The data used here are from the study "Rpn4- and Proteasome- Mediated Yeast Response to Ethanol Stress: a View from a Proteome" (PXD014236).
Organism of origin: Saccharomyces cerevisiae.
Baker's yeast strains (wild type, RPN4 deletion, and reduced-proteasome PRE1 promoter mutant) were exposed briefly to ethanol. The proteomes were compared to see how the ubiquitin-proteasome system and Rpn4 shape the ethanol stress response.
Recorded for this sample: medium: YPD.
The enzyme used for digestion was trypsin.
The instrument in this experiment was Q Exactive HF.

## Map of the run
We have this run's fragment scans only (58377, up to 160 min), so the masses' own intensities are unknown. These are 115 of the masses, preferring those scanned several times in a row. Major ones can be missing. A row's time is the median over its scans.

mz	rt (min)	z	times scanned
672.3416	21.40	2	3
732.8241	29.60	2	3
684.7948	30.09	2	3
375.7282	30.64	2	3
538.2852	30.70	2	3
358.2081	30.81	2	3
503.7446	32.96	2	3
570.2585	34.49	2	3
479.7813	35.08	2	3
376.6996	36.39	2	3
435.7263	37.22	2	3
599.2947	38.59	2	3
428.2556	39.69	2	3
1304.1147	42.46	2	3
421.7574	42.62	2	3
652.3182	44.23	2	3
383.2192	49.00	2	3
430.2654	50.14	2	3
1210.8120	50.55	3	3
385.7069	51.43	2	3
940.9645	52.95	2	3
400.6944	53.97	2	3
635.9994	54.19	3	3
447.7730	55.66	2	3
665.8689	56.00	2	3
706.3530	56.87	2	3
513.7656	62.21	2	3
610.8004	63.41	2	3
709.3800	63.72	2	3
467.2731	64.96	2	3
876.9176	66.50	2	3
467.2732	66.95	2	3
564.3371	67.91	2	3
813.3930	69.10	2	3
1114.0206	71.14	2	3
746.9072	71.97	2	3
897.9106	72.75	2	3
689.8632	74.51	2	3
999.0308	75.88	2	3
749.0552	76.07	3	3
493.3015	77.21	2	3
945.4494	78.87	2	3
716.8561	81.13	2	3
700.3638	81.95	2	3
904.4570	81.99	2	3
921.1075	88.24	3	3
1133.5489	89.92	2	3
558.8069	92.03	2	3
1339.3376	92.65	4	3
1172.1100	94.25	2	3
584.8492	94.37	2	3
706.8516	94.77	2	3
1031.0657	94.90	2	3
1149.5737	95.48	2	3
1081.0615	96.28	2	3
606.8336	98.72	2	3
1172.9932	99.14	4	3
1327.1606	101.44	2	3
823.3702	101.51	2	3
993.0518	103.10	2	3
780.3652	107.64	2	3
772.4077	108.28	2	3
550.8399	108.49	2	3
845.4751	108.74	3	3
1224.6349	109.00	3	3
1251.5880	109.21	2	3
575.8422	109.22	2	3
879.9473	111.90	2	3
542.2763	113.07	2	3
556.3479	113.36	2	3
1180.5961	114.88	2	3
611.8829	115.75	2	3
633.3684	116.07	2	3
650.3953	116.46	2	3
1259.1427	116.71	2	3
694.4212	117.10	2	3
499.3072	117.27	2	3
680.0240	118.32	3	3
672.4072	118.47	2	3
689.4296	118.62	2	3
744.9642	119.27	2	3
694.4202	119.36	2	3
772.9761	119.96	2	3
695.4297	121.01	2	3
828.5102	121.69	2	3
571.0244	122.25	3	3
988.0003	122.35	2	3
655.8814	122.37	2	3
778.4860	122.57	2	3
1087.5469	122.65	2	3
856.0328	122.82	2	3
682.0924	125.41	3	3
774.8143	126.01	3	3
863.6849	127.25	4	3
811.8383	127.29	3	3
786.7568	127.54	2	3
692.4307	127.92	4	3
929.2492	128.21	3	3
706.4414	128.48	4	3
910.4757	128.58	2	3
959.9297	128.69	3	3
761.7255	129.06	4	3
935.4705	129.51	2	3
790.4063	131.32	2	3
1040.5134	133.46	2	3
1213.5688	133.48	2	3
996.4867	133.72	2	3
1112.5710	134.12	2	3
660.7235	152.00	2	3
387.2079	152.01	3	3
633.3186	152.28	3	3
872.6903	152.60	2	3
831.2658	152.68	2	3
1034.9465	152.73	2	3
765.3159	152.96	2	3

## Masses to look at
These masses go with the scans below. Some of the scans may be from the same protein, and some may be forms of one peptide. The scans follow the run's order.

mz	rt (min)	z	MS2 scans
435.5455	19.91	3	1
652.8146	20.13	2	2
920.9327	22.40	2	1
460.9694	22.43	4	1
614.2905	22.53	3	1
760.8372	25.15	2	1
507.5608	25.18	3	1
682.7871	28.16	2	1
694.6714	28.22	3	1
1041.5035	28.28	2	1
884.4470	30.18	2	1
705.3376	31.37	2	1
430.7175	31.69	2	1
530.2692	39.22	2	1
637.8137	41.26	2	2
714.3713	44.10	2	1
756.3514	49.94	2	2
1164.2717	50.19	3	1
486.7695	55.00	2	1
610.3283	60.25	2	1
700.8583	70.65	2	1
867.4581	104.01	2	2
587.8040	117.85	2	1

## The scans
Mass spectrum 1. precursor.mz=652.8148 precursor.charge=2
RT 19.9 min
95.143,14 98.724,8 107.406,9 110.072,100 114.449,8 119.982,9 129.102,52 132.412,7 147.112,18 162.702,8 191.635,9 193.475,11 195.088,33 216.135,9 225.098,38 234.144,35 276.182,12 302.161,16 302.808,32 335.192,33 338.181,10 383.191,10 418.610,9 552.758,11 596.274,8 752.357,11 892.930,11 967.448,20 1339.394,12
Ions assigned: 110.07 = imm. H, 129.10 = y1-H2O, 225.10 = int(SH), 234.14 = y2, 335.19 = y3, 195.09 = int(HG), 967.45 = y10, 147.11 = y1, 552.76 = y11^2, 752.36 = y7, 338.18 = b3, 216.14 = y2-H2O, 596.27 = y12^2
Candidate sequences:
* ISHGSAC(cam)ASVTSK (prob. 99%)
Protein: Transposon Ty1-LR2 Gag-Pol polyprotein (TY1B-LR2, P0C2I5) (or a close relative)

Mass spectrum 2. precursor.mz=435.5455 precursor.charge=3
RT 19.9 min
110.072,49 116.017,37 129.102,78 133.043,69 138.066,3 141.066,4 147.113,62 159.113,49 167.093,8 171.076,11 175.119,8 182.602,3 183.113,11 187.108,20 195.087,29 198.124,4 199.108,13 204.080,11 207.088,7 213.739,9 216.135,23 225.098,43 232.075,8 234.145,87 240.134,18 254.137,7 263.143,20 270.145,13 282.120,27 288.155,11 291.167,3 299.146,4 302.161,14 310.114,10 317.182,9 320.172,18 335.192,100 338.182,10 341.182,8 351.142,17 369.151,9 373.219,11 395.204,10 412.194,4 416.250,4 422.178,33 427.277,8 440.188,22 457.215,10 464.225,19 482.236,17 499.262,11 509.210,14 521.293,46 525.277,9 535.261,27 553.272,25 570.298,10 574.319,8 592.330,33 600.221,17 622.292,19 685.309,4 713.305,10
Same neutral mass as scan 1, in a different charge state and at about the same time. The peaks in common include scan 1's b3, y1, y2 and y3.
Ions assigned: 335.19 = y3, 234.15 = y2, 129.10 = y1-H2O, 133.04 = imm. C(cam), 147.11 = y1, 159.11 = int(SV-CO), 110.07 = imm. H, 521.29 = y5, 225.10 = int(SH), 592.33 = y6, 195.09 = int(HG), 535.26 = b6-H2O, 282.12 = int(SHG), 553.27 = b6, 216.14 = y2-H2O, 187.11 = int(SV), 464.23 = b5-H2O, 320.17 = b3-H2O, 482.24 = b5, 183.11 = b2-H2O, 204.08 = int(AC(cam)-CO), 288.16 = y6-NH3^2, 395.20 = b4, 338.18 = b3, 713.31 = b7, 369.15 = int(SHGS), 317.18 = y3-H2O, 525.28 = a6, 232.08 = int(AC(cam)), 574.32 = y6-H2O, 167.09 = int(HG-CO), 207.09 = int(SH-H2O), 416.25 = y4-H2O, 685.31 = a7
Candidate sequences:
* ISHGSAC(cam)ASVTSK (prob. 99%)
Protein: Transposon Ty1-LR2 Gag-Pol polyprotein (TY1B-LR2, P0C2I5) (or a close relative)

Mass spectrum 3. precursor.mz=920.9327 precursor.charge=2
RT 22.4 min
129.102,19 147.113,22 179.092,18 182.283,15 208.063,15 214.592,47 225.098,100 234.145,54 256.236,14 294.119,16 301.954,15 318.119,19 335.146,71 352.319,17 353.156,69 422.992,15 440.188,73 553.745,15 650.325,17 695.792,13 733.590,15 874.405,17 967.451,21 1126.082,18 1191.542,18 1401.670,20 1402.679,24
Relative to scan 1, the neutral mass is about 536.24 Da heavier. Shared peaks include that scan's y1, y2 and y10.
Ions assigned: 225.10 = int(HS), 440.19 = b4, 335.15 = b3-H2O, 353.16 = b3, 234.15 = y2, 1402.68 = y14 iso1, 147.11 = y1, 967.45 = y10, 1401.67 = y14, 129.10 = y1-H2O, 1191.54 = y12, 650.33 = b6, 695.79 = b14-NH3^2
Candidate sequences:
* SQHSPISHGSAC(cam)ASVTSK (prob. 90%)
Protein: Transposon Ty1-LR2 Gag-Pol polyprotein (TY1B-LR2, P0C2I5) (or a close relative)

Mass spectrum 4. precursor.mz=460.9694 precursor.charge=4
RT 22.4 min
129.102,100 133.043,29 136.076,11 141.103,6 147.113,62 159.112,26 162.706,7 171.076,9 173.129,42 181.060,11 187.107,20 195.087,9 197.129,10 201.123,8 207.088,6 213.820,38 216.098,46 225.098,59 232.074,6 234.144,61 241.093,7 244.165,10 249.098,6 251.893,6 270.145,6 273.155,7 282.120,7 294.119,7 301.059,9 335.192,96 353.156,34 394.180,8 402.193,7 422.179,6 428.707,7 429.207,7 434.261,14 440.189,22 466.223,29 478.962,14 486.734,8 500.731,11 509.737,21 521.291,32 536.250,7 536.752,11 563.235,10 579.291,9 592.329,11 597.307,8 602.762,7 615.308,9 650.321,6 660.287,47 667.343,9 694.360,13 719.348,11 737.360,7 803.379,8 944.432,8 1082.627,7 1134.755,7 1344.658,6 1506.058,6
The same neutral mass as scan 3, at another charge and at about the same time. Shared peaks include scan 3's b3, b4, b6, y1 and y2.
Ions assigned: 129.10 = y1-H2O, 335.19 = y3, 147.11 = y1, 234.14 = y2, 225.10 = int(HS), 216.10 = b2, 173.13 = int(IS-CO), 353.16 = b3, 521.29 = y5, 466.22 = b9^2, 133.04 = imm. C(cam), 159.11 = int(SV-CO), 440.19 = b4, 509.74 = b10^2, 187.11 = int(SV), 434.26 = y4, 500.73 = b10-H2O^2, 719.35 = b7-H2O, 592.33 = y6, 195.09 = int(HG), 579.29 = int(PISHGS), 201.12 = int(IS), 737.36 = b7, 429.21 = b8-H2O^2 iso1, 282.12 = int(SHG), 536.25 = b11-H2O^2, 428.71 = b8-H2O^2, 207.09 = int(HS-H2O), 650.32 = b6, 422.18 = b4-H2O, 232.07 = int(AC(cam))
Candidate sequences:
* SQHSPISHGSAC(cam)ASVTSK (prob. 99%)
Protein: Transposon Ty1-LR2 Gag-Pol polyprotein (TY1B-LR2, P0C2I5) (or a close relative)

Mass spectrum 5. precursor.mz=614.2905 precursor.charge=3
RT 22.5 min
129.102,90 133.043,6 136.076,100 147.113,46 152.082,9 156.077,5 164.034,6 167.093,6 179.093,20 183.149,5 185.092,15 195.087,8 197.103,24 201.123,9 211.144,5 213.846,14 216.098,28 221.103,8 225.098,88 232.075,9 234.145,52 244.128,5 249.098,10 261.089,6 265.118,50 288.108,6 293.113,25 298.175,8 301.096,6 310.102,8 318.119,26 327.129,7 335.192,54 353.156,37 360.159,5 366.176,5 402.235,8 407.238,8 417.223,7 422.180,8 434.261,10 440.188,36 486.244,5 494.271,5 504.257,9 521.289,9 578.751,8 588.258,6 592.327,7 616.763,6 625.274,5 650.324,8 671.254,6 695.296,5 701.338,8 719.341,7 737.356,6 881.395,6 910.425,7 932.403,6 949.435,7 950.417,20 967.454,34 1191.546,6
The same neutral mass as scan 4, at another charge and at about the same time. The peaks in common include scan 4's b6, b7, y1, y2, y3, y4, y5 and y6.
Ions assigned: 129.10 = y1-H2O, 335.19 = y3, 234.15 = y2, 147.11 = y1, 353.16 = b3, 440.19 = b4, 967.45 = y10, 216.10 = b2, 950.42 = y10-NH3, 434.26 = y4, 521.29 = y5, 298.18 = int(SPI), 701.34 = y14^2, 422.18 = b4-H2O, 650.32 = b6, 910.43 = y9, 592.33 = y6, 949.44 = y10-H2O, 719.34 = b7-H2O, 737.36 = b7, 1191.55 = y12, 616.76 = b12-NH3^2, 133.04 = imm. C(cam), 695.30 = b14-H2O^2, 625.27 = b12^2
Candidate sequences:
* SQHSPISHGSAC(cam)ASVTSK (prob. 99%)
Protein: Transposon Ty1-LR2 Gag-Pol polyprotein (TY1B-LR2, P0C2I5) (or a close relative)

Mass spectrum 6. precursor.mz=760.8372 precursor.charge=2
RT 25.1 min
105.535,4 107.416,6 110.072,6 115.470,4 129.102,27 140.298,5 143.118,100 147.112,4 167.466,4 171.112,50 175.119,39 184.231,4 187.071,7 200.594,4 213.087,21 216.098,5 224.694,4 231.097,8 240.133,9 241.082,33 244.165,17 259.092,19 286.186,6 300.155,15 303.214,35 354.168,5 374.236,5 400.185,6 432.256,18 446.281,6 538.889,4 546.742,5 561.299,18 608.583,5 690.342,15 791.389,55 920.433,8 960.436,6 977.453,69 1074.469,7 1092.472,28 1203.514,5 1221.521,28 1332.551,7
Ions assigned: 143.12 = a2, 977.45 = y8, 791.39 = y6, 171.11 = b2, 175.12 = y1, 303.21 = y2, 241.08 = int(EE-H2O), 1221.52 = y10, 1092.47 = y9, 213.09 = int(ET-H2O), 259.09 = int(EE), 432.26 = y3, 561.30 = y4, 690.34 = y5, 300.16 = b3, 231.10 = int(ET), 920.43 = y7, 1074.47 = y9-H2O, 1332.55 = y11-H2O, 187.07 = int(GE), 286.19 = y2-NH3, 1203.51 = y10-H2O, 546.74 = y9^2
Candidate sequences:
* GLEEDGETEEEKR (prob. 99%)
Protein: Eukaryotic translation initiation factor 2 subunit gamma (GCD11, P32481)

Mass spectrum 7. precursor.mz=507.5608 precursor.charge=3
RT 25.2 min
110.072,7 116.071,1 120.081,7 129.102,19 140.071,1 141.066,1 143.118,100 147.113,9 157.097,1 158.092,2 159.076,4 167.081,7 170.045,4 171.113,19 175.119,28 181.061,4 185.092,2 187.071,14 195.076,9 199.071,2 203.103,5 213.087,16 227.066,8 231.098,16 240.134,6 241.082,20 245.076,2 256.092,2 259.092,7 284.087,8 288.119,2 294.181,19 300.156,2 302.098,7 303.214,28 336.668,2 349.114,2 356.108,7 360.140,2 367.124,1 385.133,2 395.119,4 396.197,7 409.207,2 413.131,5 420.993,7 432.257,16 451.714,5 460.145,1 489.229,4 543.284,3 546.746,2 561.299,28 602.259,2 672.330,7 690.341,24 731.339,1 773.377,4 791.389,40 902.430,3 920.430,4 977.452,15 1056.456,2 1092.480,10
The same neutral mass as scan 6, at another charge and at about the same time. The peaks in common include scan 6's y3, y4, y5, y6, y7, y8, y9 and y9^2.
Ions assigned: 143.12 = a2, 791.39 = y6, 175.12 = y1, 561.30 = y4, 303.21 = y2, 690.34 = y5, 241.08 = int(EE-H2O), 171.11 = b2, 432.26 = y3, 231.10 = int(ET), 213.09 = int(ET-H2O), 977.45 = y8, 187.07 = int(GE), 1092.48 = y9, 284.09 = int(EDG-H2O), 227.07 = int(ED-H2O), 672.33 = y5-H2O, 396.20 = y6^2, 302.10 = int(EDG), 259.09 = int(EE), 451.71 = y7-H2O^2, 203.10 = int(ET-CO), 159.08 = int(GE-CO), 920.43 = y7, 773.38 = y6-H2O, 489.23 = y8^2, 543.28 = y4-H2O, 336.67 = y5-H2O^2, 158.09 = y1-NH3, 546.75 = y9^2, 360.14 = int(ETE), 245.08 = int(ED), 602.26 = y10-H2O^2, 300.16 = b3, 288.12 = int(GET)
Candidate sequences:
* GLEEDGETEEEKR (prob. 99%)
Protein: Eukaryotic translation initiation factor 2 subunit gamma (GCD11, P32481)

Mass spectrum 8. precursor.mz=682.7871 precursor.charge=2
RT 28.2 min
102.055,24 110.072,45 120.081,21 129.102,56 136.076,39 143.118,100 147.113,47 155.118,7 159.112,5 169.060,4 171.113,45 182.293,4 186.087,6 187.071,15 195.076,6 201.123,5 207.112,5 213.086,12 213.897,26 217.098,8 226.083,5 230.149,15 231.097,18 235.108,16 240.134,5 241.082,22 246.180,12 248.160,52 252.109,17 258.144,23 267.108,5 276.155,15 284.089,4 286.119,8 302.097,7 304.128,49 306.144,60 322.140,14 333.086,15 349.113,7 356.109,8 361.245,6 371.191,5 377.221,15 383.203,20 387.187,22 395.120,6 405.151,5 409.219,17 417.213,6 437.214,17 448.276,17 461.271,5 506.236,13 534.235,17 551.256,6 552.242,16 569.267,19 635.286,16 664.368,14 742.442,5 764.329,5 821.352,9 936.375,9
Compared with scan 6, the neutral mass is about 156.10 Da lighter. Recurring here: scan 6's b2. Moved by the same mass: scan 6's y2 to 147.11 (y1 here), y3 to 276.16 (y2 here), y5 to 534.24 (y4 here), y6 to 635.29 (y5 here), y7 to 764.33 (y6 here).
Ions assigned: 143.12 = a2, 129.10 = y1-H2O, 147.11 = y1, 171.11 = b2, 102.06 = imm. E, 258.14 = y2-H2O, 387.19 = y3-H2O, 534.24 = y4, 635.29 = y5, 276.16 = y2, 821.35 = y7, 936.38 = y8, 302.10 = int(EDG), 764.33 = y6, 284.09 = int(EDG-H2O)
Candidate sequences:
* GLEEDGETEEEK (prob. 99%)
Protein: Eukaryotic translation initiation factor 2 subunit gamma (GCD11, P32481)

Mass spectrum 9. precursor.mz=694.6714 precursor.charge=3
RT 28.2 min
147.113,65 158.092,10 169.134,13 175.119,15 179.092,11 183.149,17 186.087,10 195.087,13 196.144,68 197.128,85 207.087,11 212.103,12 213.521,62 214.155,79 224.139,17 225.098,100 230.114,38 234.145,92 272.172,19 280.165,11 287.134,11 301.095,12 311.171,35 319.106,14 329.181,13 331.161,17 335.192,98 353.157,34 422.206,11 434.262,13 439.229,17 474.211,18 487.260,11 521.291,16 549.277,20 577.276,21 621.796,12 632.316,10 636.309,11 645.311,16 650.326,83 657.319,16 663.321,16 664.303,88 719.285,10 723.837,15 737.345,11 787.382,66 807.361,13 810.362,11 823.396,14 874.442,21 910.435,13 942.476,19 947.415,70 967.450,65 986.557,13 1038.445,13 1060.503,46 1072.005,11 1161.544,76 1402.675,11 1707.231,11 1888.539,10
Against scan 3, the neutral mass is about 241.14 Da heavier. Recurring here: scan 3's y1, y2 and y10.
Ions assigned: 335.19 = y3, 234.15 = y2, 664.30 = b6-NH3, 214.16 = a2, 147.11 = y1, 967.45 = y10, 311.17 = b3-H2O, 353.16 = int(SQH), 874.44 = b8-NH3, 577.28 = b5-NH3, 549.28 = b10-H2O^2, 224.14 = b2-H2O, 439.23 = b4-H2O, 521.29 = y5, 663.32 = b6-H2O, 657.32 = b13-NH3^2, 823.40 = y8, 319.11 = int(SAC(cam)), 434.26 = y4, 910.44 = y9, 329.18 = b3, 301.10 = int(SAC(cam)-H2O), 621.80 = b12-NH3^2
Candidate sequences:
* QLSQHSPISHGSAC(cam)ASVTSK (prob. 90%)
Protein: Transposon Ty1-LR2 Gag-Pol polyprotein (TY1B-LR2, P0C2I5) (or a close relative)

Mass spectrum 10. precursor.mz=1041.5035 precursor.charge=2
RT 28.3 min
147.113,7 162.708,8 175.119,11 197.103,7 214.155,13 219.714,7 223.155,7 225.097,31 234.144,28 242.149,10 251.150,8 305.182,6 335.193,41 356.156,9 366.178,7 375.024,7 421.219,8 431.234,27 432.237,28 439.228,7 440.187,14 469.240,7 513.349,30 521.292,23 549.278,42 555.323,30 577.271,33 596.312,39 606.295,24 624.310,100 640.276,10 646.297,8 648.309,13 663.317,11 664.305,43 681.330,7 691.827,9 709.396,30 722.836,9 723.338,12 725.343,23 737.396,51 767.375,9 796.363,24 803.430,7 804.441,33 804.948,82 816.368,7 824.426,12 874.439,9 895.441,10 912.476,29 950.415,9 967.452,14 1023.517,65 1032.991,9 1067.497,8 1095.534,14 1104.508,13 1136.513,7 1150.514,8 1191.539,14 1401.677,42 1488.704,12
The same neutral mass as scan 9, at another charge and at about the same time. The peaks in common include scan 9's y1, y2, y3, y5 and y10.
Ions assigned: 664.31 = b6-NH3, 549.28 = b10-H2O^2, 1401.68 = y14, 335.19 = y3, 577.27 = b5-NH3, 234.14 = y2, 521.29 = y5, 440.19 = int(SQHS), 967.45 = y10, 1191.54 = y12, 214.16 = a2, 1104.51 = y11, 1488.70 = y15, 663.32 = b6-H2O, 242.15 = b2, 874.44 = b8-NH3, 1032.99 = precursor-NH3^2, 950.42 = y10-NH3, 681.33 = b6, 816.37 = b16-NH3^2, 147.11 = y1, 439.23 = b4-H2O
Candidate sequences:
* QLSQHSPISHGSAC(cam)ASVTSK (prob. 99%)
Protein: Transposon Ty1-LR2 Gag-Pol polyprotein (TY1B-LR2, P0C2I5) (or a close relative)

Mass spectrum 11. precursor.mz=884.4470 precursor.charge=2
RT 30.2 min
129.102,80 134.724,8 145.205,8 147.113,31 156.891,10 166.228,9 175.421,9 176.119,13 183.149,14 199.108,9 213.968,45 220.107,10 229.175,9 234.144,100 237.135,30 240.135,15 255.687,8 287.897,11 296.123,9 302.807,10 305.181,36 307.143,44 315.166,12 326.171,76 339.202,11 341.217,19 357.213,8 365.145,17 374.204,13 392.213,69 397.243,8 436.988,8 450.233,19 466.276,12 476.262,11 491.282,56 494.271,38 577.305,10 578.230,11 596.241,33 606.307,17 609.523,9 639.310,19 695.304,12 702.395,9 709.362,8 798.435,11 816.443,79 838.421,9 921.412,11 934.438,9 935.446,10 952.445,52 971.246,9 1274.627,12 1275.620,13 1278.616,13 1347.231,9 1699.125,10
Ions assigned: 234.14 = y2, 129.10 = y1-H2O, 816.44 = y8, 326.17 = int(DPL), 392.21 = y4, 491.28 = y5, 952.45 = b8, 494.27 = b4, 305.18 = y3, 147.11 = y1, 237.14 = int(VH), 639.31 = b11^2, 606.31 = y6, 240.14 = b2-H2O, 374.20 = y4-H2O, 1275.62 = y12 iso1, 1274.63 = y12, 466.28 = a4, 476.26 = b4-H2O, 339.20 = b3-H2O, 798.44 = y8-H2O, 577.31 = b5-H2O, 935.45 = b8-H2O iso1, 934.44 = b8-H2O, 709.36 = b6, 357.21 = b3
Candidate sequences:
* KEVHTNQDPLDVSASK (prob. 99%)
Protein: Transposon Ty1-LR2 Gag-Pol polyprotein (TY1B-LR2, P0C2I5) (or a close relative)

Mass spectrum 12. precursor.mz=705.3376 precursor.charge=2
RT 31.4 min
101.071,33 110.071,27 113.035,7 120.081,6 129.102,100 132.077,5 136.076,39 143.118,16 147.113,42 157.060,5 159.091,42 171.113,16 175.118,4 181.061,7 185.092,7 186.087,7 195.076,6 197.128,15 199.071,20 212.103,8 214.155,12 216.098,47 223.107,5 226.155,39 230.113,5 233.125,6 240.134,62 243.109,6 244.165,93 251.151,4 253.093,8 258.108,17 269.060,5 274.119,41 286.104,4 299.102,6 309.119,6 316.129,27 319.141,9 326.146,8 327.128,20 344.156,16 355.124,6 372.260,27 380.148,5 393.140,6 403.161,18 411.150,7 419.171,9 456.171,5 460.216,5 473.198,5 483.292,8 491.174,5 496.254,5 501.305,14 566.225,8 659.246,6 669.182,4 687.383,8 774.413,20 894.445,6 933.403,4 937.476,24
Ions assigned: 129.10 = y1-H2O, 244.17 = y2, 216.10 = b2, 147.11 = y1, 159.09 = imm. W, 274.12 = int(SW), 136.08 = imm. Y, 226.16 = y2-H2O, 101.07 = imm. Q, 372.26 = y3, 316.13 = int(WE), 937.48 = y7, 327.13 = b3-NH3, 774.41 = y6, 199.07 = b2-NH3, 403.16 = int(SWE), 258.11 = int(QE), 344.16 = b3, 501.31 = y4, 687.38 = y5, 566.23 = int(EYSW), 483.29 = y4-H2O, 326.15 = b3-H2O, 243.11 = int(NQ), 456.17 = b4-NH3, 380.15 = int(EYS), 230.11 = int(QE-CO), 473.20 = b4
Candidate sequences:
* TNQEYSWEKPK (prob. 99%)
Protein: S-adenosylmethionine synthase 2 (SAM2, P19358)

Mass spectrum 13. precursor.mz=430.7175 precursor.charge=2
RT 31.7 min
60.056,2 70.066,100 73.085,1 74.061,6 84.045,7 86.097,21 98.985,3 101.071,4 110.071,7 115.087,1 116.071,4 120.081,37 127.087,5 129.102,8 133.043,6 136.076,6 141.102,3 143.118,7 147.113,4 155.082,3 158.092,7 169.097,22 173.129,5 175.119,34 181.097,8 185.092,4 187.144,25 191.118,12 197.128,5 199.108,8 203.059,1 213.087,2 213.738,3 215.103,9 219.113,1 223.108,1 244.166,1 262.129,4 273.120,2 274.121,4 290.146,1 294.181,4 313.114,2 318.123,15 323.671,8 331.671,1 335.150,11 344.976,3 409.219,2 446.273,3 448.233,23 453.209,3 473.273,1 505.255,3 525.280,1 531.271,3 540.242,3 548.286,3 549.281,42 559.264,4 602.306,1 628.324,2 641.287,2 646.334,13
Ions assigned: 70.07 = imm. P, 549.28 = y4, 175.12 = y1, 448.23 = y3, 86.10 = imm. L/I, 318.12 = y2-NH3, 646.33 = y5, 335.15 = y2, 215.10 = b2, 181.10 = int(PT-H2O), 323.67 = y5^2, 199.11 = int(PT), 158.09 = y1-NH3, 74.06 = imm. T, 133.04 = imm. C(cam), 274.12 = int(LC(cam)), 185.09 = int(DP-CO), 531.27 = y4-H2O, 213.09 = int(DP), 628.32 = y5-H2O
Candidate sequences:
* VDPTLC(cam)R (prob. 99%)
Protein: Eukaryotic translation initiation factor 2 subunit gamma (GCD11, P32481)

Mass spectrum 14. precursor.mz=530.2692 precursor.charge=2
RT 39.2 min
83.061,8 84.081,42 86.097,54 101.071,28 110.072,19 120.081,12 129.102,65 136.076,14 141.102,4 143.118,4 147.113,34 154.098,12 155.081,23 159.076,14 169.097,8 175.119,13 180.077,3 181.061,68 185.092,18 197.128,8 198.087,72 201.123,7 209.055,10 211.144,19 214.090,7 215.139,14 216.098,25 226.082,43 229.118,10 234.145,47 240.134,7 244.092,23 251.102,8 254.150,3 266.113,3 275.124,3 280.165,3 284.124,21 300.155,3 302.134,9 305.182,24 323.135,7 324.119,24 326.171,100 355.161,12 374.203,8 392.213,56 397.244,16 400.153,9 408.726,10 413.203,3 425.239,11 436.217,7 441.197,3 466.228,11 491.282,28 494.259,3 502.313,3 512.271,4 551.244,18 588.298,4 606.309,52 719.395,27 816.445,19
Compared with scan 11, the neutral mass is about 708.36 Da lighter. The peaks in common include scan 11's y1, y2, y3, y4, y5, y6 and y8. Moved by the same mass: that scan's b8 to 244.09 (b2 here).
Ions assigned: 326.17 = int(DPL), 129.10 = y1-H2O, 392.21 = y4, 86.10 = imm. L/I, 606.31 = y6, 234.15 = y2, 226.08 = b2-H2O, 84.08 = imm. K-NH3, 147.11 = y1, 101.07 = a1, 491.28 = y5, 719.40 = y7, 216.10 = a2, 305.18 = y3, 324.12 = b3-NH3, 244.09 = b2, 284.12 = int(DVS-H2O), 211.14 = int(PL), 816.45 = y8, 551.24 = b5-H2O, 159.08 = int(SA), 425.24 = int(PLDV), 408.73 = y8^2, 229.12 = int(LD), 302.13 = int(DVS), 374.20 = y4-H2O, 201.12 = int(LD-CO), 436.22 = b4-H2O, 323.14 = b3-H2O, 588.30 = y6-H2O, 512.27 = int(PLDVS), 441.20 = int(DPLD)
Candidate sequences:
* QDPLDVSASK (prob. 99%)
Protein: Transposon Ty1-LR2 Gag-Pol polyprotein (TY1B-LR2, P0C2I5) (or a close relative)

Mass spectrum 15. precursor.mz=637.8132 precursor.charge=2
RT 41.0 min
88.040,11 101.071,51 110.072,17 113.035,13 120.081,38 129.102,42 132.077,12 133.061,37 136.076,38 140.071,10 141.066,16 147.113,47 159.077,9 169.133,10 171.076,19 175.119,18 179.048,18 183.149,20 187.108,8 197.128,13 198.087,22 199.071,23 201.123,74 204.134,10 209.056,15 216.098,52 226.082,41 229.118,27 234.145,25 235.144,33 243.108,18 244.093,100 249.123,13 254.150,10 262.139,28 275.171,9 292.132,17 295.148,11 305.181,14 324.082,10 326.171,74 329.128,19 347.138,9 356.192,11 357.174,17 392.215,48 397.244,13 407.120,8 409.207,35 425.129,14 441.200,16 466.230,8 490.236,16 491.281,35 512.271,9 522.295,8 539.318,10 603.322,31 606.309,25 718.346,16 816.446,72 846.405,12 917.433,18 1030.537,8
Compared with scan 14, this peptide measures about 215.09 Da heavier. The peaks in common include that scan's y1, y2, y3, y4, y5, y6 and y8.
Ions assigned: 326.17 = int(DPL), 816.45 = y8, 216.10 = b2, 101.07 = imm. Q, 392.22 = y4, 147.11 = y1, 129.10 = y1-H2O, 491.28 = y5, 606.31 = y6, 234.15 = y2, 199.07 = b2-NH3, 198.09 = b2-H2O, 441.20 = int(DPLD), 305.18 = y3, 88.04 = imm. D, 295.15 = y6-NH3^2, 512.27 = int(PLDVS)
Candidate sequences:
* TNQDPLDVSASK (prob. 99%)
Protein: Transposon Ty1-LR2 Gag-Pol polyprotein (TY1B-LR2, P0C2I5) (or a close relative)

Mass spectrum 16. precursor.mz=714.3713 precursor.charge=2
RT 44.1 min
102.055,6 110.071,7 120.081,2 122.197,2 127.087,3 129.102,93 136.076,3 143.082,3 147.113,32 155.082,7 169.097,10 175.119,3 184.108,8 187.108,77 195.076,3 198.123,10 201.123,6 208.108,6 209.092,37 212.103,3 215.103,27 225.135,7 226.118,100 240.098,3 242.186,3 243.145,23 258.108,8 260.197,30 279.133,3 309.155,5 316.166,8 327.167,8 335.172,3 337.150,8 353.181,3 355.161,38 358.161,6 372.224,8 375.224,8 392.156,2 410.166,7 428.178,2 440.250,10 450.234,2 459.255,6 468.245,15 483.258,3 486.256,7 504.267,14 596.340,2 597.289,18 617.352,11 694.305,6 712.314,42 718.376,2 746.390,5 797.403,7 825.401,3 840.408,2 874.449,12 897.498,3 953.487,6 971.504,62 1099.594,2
Ions assigned: 226.12 = int(PGA), 129.10 = y1-H2O, 187.11 = a2, 971.50 = y9, 355.16 = int(PGAE), 147.11 = y1, 260.20 = y2, 215.10 = b2, 597.29 = int(PGAEIE), 468.25 = int(PGAEI), 504.27 = y4, 874.45 = y8, 617.35 = y5, 375.22 = y3, 258.11 = int(GAE), 486.26 = y9^2, 102.06 = imm. E, 358.16 = int(IED), 953.49 = y9-H2O, 746.39 = y6, 242.19 = y2-H2O, 240.10 = int(GAE-H2O), 1099.59 = y10
Candidate sequences:
* DVNKPGAEIEDLK (prob. 99%)
Protein: Eukaryotic translation initiation factor 2 subunit gamma (GCD11, P32481)

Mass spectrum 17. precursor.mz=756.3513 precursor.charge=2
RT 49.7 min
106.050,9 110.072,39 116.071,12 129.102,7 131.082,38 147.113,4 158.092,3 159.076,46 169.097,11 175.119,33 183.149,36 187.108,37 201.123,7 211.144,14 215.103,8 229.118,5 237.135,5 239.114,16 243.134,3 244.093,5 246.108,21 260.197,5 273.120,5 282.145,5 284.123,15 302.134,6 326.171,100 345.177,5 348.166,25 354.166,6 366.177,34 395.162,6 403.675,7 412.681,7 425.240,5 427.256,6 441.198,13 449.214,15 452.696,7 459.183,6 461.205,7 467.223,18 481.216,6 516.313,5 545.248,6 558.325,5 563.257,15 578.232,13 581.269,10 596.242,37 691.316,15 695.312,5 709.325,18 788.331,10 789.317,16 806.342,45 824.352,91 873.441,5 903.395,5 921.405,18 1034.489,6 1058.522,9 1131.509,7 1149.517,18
Ions assigned: 326.17 = int(DPL), 824.35 = b7, 159.08 = y2-H2O, 806.34 = b7-H2O, 110.07 = imm. H, 187.11 = int(VS), 183.15 = int(PL-CO), 366.18 = b3, 348.17 = b3-H2O, 246.11 = y3-H2O, 709.33 = b6, 921.41 = b8, 1149.52 = b10, 467.22 = b4, 239.11 = int(HT), 691.32 = b6-H2O, 284.12 = int(DVS-H2O), 449.21 = b4-H2O, 563.26 = b5-H2O, 211.14 = int(PL), 441.20 = int(DPLD), 169.10 = int(VS-H2O), 581.27 = b5, 106.05 = y1, 215.10 = int(DV), 1131.51 = b10-H2O, 461.21 = b8^2, 201.12 = a2, 412.68 = b7^2, 403.68 = b7-H2O^2, 452.70 = b8-NH3^2, 481.22 = int(HTNQ), 302.13 = int(DVS), 459.18 = int(TNQD), 1034.49 = b9, 237.14 = int(VH), 695.31 = b13-NH3^2, 229.12 = b2, 903.40 = b8-H2O, 244.09 = int(QD), 345.18 = y4-H2O, 425.24 = int(PLDV)
Candidate sequences:
* EVHTNQDPLDVSAS (prob. 99%)
Protein: Transposon Ty1-LR2 Gag-Pol polyprotein (TY1B-LR2, P0C2I5) (or a close relative)

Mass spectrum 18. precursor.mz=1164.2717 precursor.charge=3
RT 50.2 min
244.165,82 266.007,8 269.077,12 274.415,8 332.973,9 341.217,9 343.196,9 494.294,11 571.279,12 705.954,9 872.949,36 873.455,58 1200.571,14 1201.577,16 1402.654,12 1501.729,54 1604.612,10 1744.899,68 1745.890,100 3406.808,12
Ions assigned: no assignments
Candidate sequences: no reliable match

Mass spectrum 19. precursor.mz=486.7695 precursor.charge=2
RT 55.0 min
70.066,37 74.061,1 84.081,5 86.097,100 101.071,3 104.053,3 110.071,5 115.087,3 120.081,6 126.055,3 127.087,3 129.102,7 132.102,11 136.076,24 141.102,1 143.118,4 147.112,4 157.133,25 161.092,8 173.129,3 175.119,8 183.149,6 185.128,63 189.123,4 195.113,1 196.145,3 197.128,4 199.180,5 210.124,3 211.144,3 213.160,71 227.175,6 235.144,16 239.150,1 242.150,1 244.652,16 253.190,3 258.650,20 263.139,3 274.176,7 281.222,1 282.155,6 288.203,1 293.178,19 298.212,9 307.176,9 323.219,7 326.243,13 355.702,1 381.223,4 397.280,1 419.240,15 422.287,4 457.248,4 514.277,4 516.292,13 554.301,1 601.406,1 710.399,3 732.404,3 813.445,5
Ions assigned: 86.10 = imm. L/I, 70.07 = imm. P, 136.08 = imm. Y, 258.65 = b4^2, 235.14 = a2, 419.24 = b3, 516.29 = b4, 132.10 = y1, 307.18 = b5^2, 457.25 = y4, 263.14 = b2, 104.05 = imm. M, 710.40 = b6, 195.11 = int(PP), 355.70 = b6^2, 554.30 = y5
Candidate sequences:
* YVRPPPML (prob. 65%)
* YVRPPPMI (prob. 30%)
Protein: Transposon Ty1-LR2 Gag-Pol polyprotein (TY1B-LR2, P0C2I5) (or a close relative)

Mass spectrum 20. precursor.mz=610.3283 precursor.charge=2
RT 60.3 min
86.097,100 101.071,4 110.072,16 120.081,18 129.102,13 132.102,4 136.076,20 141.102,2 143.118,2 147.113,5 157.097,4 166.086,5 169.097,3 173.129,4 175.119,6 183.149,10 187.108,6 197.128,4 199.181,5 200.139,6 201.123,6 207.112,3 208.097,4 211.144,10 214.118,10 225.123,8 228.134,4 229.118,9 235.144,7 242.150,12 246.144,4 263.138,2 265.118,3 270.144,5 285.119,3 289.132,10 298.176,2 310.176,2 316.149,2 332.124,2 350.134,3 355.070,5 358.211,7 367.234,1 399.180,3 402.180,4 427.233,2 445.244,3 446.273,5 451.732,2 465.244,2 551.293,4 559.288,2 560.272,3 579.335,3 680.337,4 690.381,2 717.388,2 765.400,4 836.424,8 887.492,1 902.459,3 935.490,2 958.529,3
Ions assigned: 86.10 = imm. L/I, 120.08 = imm. F, 242.15 = b2, 229.12 = y2-NH3, 225.12 = b2-NH3, 358.21 = int(PIF), 228.13 = y2-H2O, 101.07 = imm. Q, 246.14 = y2, 132.10 = y1, 402.18 = b3, 445.24 = int(PIFS), 690.38 = y6, 559.29 = int(PIFSN), 316.15 = y3-NH3
Candidate sequences:
* IQC(cam)KPIFSNI (prob. 85%)
* something unlisted (prob. 15%)
Protein: Eukaryotic translation initiation factor 2 subunit gamma (GCD11, P32481)

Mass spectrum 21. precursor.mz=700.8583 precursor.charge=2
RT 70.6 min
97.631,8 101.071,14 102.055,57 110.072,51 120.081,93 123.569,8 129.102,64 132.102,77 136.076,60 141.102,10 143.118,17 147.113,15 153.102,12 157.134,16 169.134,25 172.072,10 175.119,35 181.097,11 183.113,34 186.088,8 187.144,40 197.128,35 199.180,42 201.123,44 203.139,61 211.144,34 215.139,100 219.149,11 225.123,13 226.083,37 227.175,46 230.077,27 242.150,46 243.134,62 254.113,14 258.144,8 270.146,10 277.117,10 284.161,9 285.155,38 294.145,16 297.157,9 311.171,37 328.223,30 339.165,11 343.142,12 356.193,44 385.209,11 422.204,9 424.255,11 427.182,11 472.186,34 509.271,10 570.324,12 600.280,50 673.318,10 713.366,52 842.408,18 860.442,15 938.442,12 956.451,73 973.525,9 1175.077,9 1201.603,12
Ions assigned: 132.10 = y1, 956.45 = b8, 203.14 = y2, 102.06 = imm. E, 713.37 = b6, 600.28 = b5, 842.41 = b7, 938.44 = b8-H2O
Candidate sequences:
* KPMNEIENLEAL (prob. 99%)
Protein: Vacuolar transporter chaperone complex subunit 4 (VTC4, P47075)

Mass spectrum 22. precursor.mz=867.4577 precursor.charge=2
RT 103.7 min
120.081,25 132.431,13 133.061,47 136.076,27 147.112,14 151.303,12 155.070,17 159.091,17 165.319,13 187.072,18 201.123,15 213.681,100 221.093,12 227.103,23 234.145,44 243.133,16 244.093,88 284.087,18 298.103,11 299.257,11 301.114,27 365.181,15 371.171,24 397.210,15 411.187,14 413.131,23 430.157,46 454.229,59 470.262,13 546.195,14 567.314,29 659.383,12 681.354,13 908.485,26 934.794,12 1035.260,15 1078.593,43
Ions assigned: 244.09 = b2, 454.23 = y4, 430.16 = b4, 234.15 = y2, 1078.59 = y10, 567.31 = y5, 136.08 = imm. Y, 301.11 = b3, 908.49 = y8, 413.13 = b4-NH3, 187.07 = int(GE), 284.09 = b3-NH3, 243.13 = int(EL), 397.21 = y3, 147.11 = y1, 681.35 = y6, 221.09 = int(GY)
Candidate sequences:
* DQGELIGILNNLGYSK (prob. 99%)
Protein: NADH-cytochrome b5 reductase 2 (MCR1, P36060)

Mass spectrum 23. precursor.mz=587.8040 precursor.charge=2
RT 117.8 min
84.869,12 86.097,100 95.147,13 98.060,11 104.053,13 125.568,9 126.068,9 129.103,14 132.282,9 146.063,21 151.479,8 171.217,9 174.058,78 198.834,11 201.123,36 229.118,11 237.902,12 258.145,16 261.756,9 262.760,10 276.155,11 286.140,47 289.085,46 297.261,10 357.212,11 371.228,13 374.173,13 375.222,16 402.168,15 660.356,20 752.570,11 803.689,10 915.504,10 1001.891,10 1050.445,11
Ions assigned: 86.10 = imm. L/I, 174.06 = b1, 286.14 = int(LGD), 289.09 = b2, 201.12 = int(DL-CO), 146.06 = a1, 660.36 = y6, 258.15 = y2-H2O, 375.22 = y3, 402.17 = b3, 129.10 = y1-H2O, 104.05 = imm. M, 374.17 = a3, 276.16 = y2, 357.21 = y3-H2O, 229.12 = int(DL)
Candidate sequences:
* (ac)-MDLLGDIVEK (prob. 99%)
Protein: RNA polymerase II-associated protein RBA50 (RBA50, Q04418)

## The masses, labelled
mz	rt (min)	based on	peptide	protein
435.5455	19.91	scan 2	ISHGSAC(cam)ASVTSK	TY1B-LR2 (or a close relative)
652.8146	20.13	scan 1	ISHGSAC(cam)ASVTSK	TY1B-LR2 (or a close relative)
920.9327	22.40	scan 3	SQHSPISHGSAC(cam)ASVTSK	TY1B-LR2 (or a close relative)
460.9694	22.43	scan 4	SQHSPISHGSAC(cam)ASVTSK	TY1B-LR2 (or a close relative)
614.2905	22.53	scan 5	SQHSPISHGSAC(cam)ASVTSK	TY1B-LR2 (or a close relative)
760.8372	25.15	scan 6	GLEEDGETEEEKR	GCD11
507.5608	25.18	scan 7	GLEEDGETEEEKR	GCD11
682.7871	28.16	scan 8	GLEEDGETEEEK	GCD11
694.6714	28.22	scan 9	QLSQHSPISHGSAC(cam)ASVTSK	TY1B-LR2 (or a close relative)
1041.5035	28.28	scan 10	QLSQHSPISHGSAC(cam)ASVTSK	TY1B-LR2 (or a close relative)
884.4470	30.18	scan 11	KEVHTNQDPLDVSASK	TY1B-LR2 (or a close relative)
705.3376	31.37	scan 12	TNQEYSWEKPK	SAM2
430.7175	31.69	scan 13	VDPTLC(cam)R	GCD11
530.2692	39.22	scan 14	QDPLDVSASK	TY1B-LR2 (or a close relative)
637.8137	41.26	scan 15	TNQDPLDVSASK	TY1B-LR2 (or a close relative)
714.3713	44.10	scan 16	DVNKPGAEIEDLK	GCD11
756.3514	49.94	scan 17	EVHTNQDPLDVSAS	TY1B-LR2 (or a close relative)
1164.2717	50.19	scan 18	no label	-
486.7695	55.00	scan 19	YVRPPPML (I or L uncertain)	TY1B-LR2 (or a close relative)
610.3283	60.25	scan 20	IQC(cam)KPIFSNI	GCD11
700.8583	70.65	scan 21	KPMNEIENLEAL	VTC4
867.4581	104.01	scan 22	DQGELIGILNNLGYSK	MCR1
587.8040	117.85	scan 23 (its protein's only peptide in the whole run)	(ac)-MDLLGDIVEK	RBA50 (rests on one peptide)

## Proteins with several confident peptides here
- Scans 1, 2, 3, 4, 5, 9, 10, 11, 14, 15, 17 and 19: 8 peptides of Transposon Ty1-LR2 Gag-Pol polyprotein (TY1B-LR2, P0C2I5). These scans cover residues 5-39 and 168-175 of its 1755 residues. Each could also come from a close relative.
- Scans 6, 7, 8, 13, 16 and 20: 5 peptides of Eukaryotic translation initiation factor 2 subunit gamma (GCD11, P32481). These scans cover residues 53-65, 322-334, 368-377 and 402-408 of its 527 residues.